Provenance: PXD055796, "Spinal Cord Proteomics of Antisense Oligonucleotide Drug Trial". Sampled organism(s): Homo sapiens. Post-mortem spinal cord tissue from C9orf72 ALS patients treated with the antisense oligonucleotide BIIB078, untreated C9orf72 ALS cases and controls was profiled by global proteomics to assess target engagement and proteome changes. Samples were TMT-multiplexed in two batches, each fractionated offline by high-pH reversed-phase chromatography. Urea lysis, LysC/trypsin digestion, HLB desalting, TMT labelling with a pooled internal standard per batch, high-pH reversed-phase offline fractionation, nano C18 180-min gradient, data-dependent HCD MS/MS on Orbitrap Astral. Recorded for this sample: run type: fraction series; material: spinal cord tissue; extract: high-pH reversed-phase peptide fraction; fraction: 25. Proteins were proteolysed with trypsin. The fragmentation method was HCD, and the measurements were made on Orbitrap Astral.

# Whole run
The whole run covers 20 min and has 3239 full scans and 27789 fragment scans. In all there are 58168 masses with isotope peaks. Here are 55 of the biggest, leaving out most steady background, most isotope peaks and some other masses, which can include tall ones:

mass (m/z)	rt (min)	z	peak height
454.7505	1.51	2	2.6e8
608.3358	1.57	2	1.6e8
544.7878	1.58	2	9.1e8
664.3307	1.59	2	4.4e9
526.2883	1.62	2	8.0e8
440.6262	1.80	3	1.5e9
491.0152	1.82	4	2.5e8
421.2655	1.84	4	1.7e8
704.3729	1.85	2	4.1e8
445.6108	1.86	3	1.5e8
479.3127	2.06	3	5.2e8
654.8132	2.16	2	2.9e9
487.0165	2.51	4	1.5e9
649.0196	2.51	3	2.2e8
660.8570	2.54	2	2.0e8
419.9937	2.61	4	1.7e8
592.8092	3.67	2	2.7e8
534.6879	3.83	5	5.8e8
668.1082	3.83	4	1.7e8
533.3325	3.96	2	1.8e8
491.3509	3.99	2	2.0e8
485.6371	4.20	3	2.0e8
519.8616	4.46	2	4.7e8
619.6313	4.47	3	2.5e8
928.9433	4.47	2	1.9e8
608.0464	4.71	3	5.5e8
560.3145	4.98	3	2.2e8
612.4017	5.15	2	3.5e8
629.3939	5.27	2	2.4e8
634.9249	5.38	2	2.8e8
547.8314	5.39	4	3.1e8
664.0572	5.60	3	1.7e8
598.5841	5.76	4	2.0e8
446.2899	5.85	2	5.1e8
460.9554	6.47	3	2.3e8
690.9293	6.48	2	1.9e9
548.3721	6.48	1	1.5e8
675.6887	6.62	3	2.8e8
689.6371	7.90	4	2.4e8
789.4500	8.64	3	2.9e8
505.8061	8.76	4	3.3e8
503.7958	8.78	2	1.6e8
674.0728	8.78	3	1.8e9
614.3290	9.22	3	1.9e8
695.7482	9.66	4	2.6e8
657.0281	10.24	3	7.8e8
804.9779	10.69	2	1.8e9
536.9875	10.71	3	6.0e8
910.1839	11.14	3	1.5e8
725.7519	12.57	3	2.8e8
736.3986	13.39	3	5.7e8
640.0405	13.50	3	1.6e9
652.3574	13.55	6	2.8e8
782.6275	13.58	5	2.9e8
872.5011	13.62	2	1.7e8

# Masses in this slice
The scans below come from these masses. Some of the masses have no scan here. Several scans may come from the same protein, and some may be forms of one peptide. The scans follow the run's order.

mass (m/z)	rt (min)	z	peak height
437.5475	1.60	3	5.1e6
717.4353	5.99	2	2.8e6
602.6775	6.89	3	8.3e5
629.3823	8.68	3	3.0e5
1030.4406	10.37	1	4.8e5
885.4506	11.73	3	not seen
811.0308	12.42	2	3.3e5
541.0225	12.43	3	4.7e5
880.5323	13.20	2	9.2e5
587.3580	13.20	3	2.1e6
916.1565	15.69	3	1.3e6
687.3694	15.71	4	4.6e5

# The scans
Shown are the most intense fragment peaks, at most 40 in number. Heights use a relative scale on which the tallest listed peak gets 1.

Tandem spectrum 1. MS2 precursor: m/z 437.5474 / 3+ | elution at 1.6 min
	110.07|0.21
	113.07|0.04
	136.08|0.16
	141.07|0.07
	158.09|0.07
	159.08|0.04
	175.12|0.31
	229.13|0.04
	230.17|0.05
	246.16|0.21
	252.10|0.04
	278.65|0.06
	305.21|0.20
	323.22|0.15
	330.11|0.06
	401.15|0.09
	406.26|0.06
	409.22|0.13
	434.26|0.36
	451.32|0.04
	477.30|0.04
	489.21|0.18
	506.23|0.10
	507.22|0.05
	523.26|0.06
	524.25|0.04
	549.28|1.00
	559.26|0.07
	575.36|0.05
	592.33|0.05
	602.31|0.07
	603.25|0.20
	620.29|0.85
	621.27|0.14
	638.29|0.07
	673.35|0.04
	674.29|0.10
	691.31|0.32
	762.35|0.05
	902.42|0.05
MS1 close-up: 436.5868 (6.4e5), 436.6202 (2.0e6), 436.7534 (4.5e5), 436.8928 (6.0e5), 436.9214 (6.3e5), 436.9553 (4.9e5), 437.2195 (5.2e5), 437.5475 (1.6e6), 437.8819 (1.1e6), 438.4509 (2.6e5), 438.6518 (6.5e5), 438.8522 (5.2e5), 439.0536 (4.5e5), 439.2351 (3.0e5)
Hits:
- [TMTpro]-EDAANN[Ammonia-loss]YAR (confidence 35%)
- [TMTpro]-EDAAN[Ammonia-loss]NYAR (confidence 35%)
Too few site-determining ions to place the modification firmly.
Source protein: Tubulin alpha-1B chain (TUBA1B, P68363) (or a close relative), if the peptide is right
Explained peaks for the first candidate: 549.28 is b2; 434.26 is b1; 691.31 is y6; 175.12 is y1; 246.16 is y2; 603.25 is y5-NH3; 305.21 is cleaved tag; 489.21 is y4-NH3; 136.08 is imm. Y; 409.22 is y3; 506.23 is y4; 674.29 is y6-NH3; 158.09 is y1-NH3; 602.31 is b3-H2O; 406.26 is a1; 592.33 is a3; 902.42 is b6; 762.35 is y7; 673.35 is b4-H2O; 229.13 is y2-NH3

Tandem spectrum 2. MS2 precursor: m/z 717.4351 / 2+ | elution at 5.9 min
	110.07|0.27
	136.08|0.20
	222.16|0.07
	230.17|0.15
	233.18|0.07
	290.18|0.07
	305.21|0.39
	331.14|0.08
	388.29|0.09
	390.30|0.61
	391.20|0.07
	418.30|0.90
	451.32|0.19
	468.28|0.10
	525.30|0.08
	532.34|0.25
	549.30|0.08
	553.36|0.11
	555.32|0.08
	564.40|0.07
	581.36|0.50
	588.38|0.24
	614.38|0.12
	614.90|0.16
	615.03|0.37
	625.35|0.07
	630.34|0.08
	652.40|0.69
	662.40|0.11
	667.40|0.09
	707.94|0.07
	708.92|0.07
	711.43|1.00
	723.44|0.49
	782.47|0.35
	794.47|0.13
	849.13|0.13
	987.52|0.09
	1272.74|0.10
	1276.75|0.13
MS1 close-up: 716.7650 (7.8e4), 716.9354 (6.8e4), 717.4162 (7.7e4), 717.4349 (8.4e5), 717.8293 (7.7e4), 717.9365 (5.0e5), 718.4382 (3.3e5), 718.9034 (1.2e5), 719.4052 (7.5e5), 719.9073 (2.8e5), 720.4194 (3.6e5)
Hits:
- [TMTpro]-LTGFPYK[TMTpro] (confidence 40%)
Source protein: Ribosome biogenesis protein BMS1 homolog (BMS1, Q14692), if the peptide is right
Explained peaks: 711.43 is y3; 418.30 is b1; 390.30 is a1; 723.44 is b4; 305.21 is cleaved tag; 136.08 is imm. Y; 451.32 is y1; 614.38 is y2; 708.92 is p-NH3++

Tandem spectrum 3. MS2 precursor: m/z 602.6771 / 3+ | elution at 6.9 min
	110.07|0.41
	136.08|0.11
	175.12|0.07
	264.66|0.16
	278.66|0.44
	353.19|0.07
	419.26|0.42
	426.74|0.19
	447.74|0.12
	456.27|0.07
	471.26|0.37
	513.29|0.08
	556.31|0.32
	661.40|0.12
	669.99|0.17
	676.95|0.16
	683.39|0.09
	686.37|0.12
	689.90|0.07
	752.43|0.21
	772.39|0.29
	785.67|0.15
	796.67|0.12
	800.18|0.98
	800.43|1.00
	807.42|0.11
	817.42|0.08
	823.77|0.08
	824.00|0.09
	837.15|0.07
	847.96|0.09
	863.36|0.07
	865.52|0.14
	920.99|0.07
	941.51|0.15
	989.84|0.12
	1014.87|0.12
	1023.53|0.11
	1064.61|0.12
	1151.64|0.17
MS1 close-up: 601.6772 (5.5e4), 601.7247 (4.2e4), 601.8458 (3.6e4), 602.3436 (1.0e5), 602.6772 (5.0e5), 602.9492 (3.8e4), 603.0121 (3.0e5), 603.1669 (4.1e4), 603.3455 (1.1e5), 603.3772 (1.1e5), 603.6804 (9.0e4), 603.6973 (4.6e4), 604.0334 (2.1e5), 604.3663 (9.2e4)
Hits:
- [TMTpro]-NHVSQAIYLLTSR (confidence 99%)
Source protein: Protein rogdi homolog (ROGDI, Q9GZN7)
Explained peaks: 278.66 is b2++; 419.26 is b1; 110.07 is imm. H; 471.26 is b6++; 556.31 is b2; 752.43 is y6; 426.74 is b5-H2O++; 1151.64 is y10; 941.51 is b6; 865.52 is y7; 1064.61 is y9; 136.08 is imm. Y; 175.12 is y1

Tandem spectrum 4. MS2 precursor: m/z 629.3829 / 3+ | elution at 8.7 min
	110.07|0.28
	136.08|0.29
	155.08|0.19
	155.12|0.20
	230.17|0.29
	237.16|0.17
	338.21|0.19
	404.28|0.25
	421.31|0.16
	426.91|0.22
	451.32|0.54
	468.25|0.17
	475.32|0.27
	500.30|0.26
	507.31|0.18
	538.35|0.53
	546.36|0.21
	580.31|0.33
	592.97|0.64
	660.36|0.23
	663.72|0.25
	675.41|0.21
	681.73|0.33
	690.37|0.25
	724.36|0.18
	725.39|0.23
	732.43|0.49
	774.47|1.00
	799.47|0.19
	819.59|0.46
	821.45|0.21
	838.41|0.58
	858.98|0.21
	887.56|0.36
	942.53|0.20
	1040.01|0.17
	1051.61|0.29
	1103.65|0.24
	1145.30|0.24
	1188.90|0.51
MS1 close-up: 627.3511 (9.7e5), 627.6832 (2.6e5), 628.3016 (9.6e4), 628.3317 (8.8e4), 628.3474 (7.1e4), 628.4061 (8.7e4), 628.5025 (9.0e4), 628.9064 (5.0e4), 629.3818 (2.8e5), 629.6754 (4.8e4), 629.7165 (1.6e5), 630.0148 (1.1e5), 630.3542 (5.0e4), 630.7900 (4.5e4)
Hits:
- [TMTpro]-AVAIDLPGLGHSK[TMTpro] (confidence 98%)
Source protein: Putative protein-lysine deacylase ABHD14B (ABHD14B, Q96IU4)
Explained peaks: 774.47 is b5; 451.32 is y1; 538.35 is y2; 732.43 is y4; 887.56 is b6; 110.07 is imm. H; 475.32 is b2; 500.30 is y7++; 546.36 is b3; 675.41 is y3; 338.21 is y3++

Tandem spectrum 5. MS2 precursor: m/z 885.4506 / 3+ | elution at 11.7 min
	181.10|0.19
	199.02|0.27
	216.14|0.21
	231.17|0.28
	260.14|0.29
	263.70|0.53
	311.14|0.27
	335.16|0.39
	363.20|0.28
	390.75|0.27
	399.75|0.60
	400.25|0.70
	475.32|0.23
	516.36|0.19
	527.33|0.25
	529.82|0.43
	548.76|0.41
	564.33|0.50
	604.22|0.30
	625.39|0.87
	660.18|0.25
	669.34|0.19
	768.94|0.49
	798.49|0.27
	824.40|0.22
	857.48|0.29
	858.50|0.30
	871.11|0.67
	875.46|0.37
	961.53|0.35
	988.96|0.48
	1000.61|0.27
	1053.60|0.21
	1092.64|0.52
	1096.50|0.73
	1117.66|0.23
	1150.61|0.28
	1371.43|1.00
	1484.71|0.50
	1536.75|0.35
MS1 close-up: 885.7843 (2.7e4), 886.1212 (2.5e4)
Hits:
- [TMTpro]-VLGSHLFSPC[Carbamidomethyl]GVPEFC[Carbamidomethyl]SISTR (confidence 60%)
Source protein: ERI1 exoribonuclease 3 (ERI3, O43414), if the peptide is right
Explained peaks: 1096.50 is y9; 399.75 is b5++; 564.33 is b8-H2O++; 988.96 is y17-NH3++; 529.82 is b7++; 548.76 is y9++; 363.20 is y3; 390.75 is b5-H2O++; 798.49 is b5

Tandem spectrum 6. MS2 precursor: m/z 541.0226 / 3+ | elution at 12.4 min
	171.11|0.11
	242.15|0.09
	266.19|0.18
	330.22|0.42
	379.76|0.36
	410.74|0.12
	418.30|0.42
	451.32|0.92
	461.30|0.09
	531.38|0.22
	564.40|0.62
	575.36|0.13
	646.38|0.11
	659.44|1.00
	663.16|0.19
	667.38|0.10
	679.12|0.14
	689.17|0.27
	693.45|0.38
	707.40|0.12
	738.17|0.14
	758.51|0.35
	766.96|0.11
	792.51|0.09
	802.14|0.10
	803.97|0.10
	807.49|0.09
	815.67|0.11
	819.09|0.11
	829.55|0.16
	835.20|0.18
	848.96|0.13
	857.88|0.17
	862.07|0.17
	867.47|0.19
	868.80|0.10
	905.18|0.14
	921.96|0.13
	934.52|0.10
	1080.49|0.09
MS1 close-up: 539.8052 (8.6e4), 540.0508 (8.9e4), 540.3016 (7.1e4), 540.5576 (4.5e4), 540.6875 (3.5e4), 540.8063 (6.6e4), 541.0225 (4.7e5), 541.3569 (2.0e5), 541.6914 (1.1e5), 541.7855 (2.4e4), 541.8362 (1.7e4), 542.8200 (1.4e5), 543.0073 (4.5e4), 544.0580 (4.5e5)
Hits:
- [TMTpro]-IIQVAVELK[TMTpro] (confidence 99%)
Source protein: Breast cancer anti-estrogen resistance protein 3 (BCAR3, O75815)
Explained peaks: 659.44 is b3; 451.32 is y1; 564.40 is y2; 418.30 is b1; 693.45 is y3; 758.51 is b4; 531.38 is b2; 829.55 is b5; 171.11 is int. VA; 792.51 is y4; 242.15 is int. IQ

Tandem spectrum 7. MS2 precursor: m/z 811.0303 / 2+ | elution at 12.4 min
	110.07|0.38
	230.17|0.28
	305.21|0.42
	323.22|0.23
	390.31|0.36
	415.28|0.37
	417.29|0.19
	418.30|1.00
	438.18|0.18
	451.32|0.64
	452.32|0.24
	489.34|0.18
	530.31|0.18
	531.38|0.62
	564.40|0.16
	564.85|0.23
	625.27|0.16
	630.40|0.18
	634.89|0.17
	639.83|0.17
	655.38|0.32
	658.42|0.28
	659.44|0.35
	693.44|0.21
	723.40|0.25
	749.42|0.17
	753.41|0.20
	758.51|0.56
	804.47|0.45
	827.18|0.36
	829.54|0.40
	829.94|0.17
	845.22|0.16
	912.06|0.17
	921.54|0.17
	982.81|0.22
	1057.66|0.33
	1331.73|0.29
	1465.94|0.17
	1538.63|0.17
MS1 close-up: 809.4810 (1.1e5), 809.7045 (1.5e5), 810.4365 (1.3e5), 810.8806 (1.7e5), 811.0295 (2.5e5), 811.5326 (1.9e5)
The same neutral mass as scan 6, in a different charge state and at about the same time. Shared peaks include that scan's b1, b2, b3, b4, b5, y1, y2 and y3.
Hits:
- [TMTpro]-IIQVAVELK[TMTpro] (confidence 99%)
Source protein: Breast cancer anti-estrogen resistance protein 3 (BCAR3, O75815)
Explained peaks: 418.30 is b1; 451.32 is y1; 531.38 is b2; 758.51 is b4; 305.21 is cleaved tag; 829.54 is b5; 390.31 is a1; 659.44 is b3; 1057.66 is b7; 693.44 is y3; 564.40 is y2

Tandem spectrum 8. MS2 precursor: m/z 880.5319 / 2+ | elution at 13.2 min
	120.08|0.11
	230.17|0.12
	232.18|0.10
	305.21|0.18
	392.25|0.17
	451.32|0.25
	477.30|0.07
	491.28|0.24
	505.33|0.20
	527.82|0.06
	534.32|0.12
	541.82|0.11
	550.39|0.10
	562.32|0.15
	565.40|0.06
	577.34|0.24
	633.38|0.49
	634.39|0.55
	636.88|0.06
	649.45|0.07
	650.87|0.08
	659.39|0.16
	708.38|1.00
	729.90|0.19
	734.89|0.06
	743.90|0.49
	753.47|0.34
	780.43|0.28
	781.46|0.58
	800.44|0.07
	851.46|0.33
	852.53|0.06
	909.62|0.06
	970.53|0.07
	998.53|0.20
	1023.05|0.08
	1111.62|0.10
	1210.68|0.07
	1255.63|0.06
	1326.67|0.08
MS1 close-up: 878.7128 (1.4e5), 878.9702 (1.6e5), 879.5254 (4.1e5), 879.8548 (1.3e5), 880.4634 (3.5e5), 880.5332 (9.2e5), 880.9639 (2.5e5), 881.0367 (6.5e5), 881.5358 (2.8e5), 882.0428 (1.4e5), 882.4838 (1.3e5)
Hits:
- [TMTpro]-GEAAFAFIVVK[TMTpro] (confidence 99%)
Source protein: Acetyl-coenzyme A synthetase 2-like, mitochondrial (ACSS1, Q9NUB1)
Explained peaks: 851.46 is b6; 780.43 is b5; 451.32 is y1; 491.28 is b2; 998.53 is b7; 305.21 is cleaved tag; 562.32 is b3; 534.32 is a3; 120.08 is imm. F; 1111.62 is b8; 550.39 is y2; 649.45 is y3; 970.53 is a7; 1210.68 is b9; 909.62 is y5

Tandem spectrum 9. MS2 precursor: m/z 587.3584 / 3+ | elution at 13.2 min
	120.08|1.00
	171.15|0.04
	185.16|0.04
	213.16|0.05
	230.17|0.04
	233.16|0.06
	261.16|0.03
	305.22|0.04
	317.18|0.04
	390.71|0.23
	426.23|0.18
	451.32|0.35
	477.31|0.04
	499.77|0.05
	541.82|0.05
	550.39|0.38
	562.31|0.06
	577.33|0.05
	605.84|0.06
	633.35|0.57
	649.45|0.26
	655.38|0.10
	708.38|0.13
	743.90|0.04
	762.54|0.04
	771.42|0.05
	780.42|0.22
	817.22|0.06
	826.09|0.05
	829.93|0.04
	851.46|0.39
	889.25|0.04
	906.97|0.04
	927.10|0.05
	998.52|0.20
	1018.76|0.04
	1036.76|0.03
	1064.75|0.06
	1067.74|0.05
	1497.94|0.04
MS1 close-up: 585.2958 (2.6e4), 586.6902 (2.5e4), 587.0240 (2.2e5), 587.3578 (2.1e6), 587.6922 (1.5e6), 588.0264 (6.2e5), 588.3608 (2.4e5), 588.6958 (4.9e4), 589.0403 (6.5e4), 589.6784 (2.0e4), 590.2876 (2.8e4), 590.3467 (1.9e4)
The same neutral mass as scan 8, in a different charge state and at about the same time. The peaks in common include that scan's b3, b5, b6, b7, y1, y2 and y3.
Hits:
- [TMTpro]-GEAAFAFIVVK[TMTpro] (confidence 99%)
Source protein: Acetyl-coenzyme A synthetase 2-like, mitochondrial (ACSS1, Q9NUB1)
Explained peaks: 120.08 is imm. F; 633.35 is b4; 851.46 is b6; 550.39 is y2; 451.32 is y1; 649.45 is y3; 780.42 is b5; 998.52 is b7; 233.16 is int. FI-CO; 562.31 is b3; 213.16 is int. IV; 762.54 is y4; 305.22 is cleaved tag; 185.16 is int. IV-CO; 261.16 is int. FI

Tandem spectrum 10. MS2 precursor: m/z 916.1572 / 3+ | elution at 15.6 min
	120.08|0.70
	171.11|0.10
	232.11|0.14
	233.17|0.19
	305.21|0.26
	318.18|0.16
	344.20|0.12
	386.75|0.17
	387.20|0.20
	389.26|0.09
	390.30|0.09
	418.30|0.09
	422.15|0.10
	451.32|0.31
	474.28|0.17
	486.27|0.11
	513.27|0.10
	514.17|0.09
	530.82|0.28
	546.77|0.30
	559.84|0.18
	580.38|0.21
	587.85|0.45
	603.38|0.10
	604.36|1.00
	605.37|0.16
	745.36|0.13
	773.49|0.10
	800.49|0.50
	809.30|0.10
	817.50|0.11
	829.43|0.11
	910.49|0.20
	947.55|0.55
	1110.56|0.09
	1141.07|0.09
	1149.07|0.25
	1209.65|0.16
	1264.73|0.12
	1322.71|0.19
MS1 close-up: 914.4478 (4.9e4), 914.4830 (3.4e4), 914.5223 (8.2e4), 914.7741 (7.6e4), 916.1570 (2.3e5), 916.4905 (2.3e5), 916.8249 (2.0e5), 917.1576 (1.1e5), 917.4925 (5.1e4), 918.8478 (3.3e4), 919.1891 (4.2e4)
Hits:
- [TMTpro]-LADPVFIGFC[Carbamidomethyl]VLQGADC[Carbamidomethyl]GAK[TMTpro] (confidence 90%)
Source protein: UDP-N-acetylhexosamine pyrophosphorylase-like protein 1 (UAP1L1, Q3KQV9)
Explained peaks: 604.36 is b3; 120.08 is imm. F; 947.55 is b6; 800.49 is b5; 451.32 is y1; 546.77 is y8-H2O++; 305.21 is cleaved tag; 910.49 is p-NH3+++; 1322.71 is y10; 318.18 is int. FIG; 344.20 is int. PVF; 1264.73 is b9; 171.11 is int. IG; 1110.56 is y8; 390.30 is a1; 418.30 is b1

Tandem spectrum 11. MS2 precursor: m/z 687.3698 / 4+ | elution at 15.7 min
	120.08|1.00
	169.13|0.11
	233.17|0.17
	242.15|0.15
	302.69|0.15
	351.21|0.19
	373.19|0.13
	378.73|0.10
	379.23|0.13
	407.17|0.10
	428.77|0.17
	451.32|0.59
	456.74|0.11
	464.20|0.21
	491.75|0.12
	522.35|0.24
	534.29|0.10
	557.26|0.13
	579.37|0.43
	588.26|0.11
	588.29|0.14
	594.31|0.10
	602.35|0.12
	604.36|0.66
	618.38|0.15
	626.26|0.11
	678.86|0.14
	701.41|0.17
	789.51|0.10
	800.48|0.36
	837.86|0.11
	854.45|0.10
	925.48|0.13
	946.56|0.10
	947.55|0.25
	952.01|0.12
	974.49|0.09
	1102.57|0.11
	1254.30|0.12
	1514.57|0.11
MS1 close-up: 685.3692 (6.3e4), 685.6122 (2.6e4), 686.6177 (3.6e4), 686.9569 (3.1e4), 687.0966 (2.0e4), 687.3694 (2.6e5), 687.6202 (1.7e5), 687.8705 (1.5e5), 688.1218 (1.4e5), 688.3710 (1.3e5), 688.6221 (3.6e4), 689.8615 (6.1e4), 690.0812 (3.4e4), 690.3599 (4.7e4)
Same neutral mass as scan 10, in a different charge state and at about the same time. The peaks in common include that scan's b3, b5, b6 and y1.
Hits:
- [TMTpro]-LADPVFIGFC[Carbamidomethyl]VLQGADC[Carbamidomethyl]GAK[TMTpro] (confidence 99%)
Source protein: UDP-N-acetylhexosamine pyrophosphorylase-like protein 1 (UAP1L1, Q3KQV9)
Explained peaks: 120.08 is imm. F; 604.36 is b3; 451.32 is y1; 579.37 is y3; 800.48 is b5; 947.55 is b6; 522.35 is y2; 464.20 is int. GFC[Carbamidomethyl]V; 701.41 is b4; 242.15 is int. LQ; 373.19 is int. C[Carbamidomethyl]VL; 925.48 is y6; 491.75 is y7++; 854.45 is y5; 407.17 is int. FC[Carbamidomethyl]V

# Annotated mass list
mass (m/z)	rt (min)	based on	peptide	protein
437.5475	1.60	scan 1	[TMTpro]-EDAANN[Ammonia-loss]YAR (only a guess)	TUBA1B (or a close relative), if the peptide is right
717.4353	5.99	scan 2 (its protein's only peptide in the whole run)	[TMTpro]-LTGFPYK[TMTpro] (only a guess)	BMS1, if the peptide is right (rests on one peptide)
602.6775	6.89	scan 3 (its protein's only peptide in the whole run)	[TMTpro]-NHVSQAIYLLTSR	ROGDI (rests on one peptide)
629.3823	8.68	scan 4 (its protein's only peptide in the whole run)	[TMTpro]-AVAIDLPGLGHSK[TMTpro]	ABHD14B (rests on one peptide)
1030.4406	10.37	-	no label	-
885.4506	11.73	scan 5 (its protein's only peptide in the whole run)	[TMTpro]-VLGSHLFSPC[Carbamidomethyl]GVPEFC[Carbamidomethyl]SISTR (uncertain)	ERI3, if the peptide is right (rests on one peptide)
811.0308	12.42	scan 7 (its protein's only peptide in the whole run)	[TMTpro]-IIQVAVELK[TMTpro]	BCAR3 (rests on one peptide)
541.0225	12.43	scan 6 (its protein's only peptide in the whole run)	[TMTpro]-IIQVAVELK[TMTpro]	BCAR3 (rests on one peptide)
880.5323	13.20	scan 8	[TMTpro]-GEAAFAFIVVK[TMTpro]	ACSS1
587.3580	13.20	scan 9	[TMTpro]-GEAAFAFIVVK[TMTpro]	ACSS1
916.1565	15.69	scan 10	[TMTpro]-LADPVFIGFC[Carbamidomethyl]VLQGADC[Carbamidomethyl]GAK[TMTpro]	UAP1L1
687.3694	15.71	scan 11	[TMTpro]-LADPVFIGFC[Carbamidomethyl]VLQGADC[Carbamidomethyl]GAK[TMTpro]	UAP1L1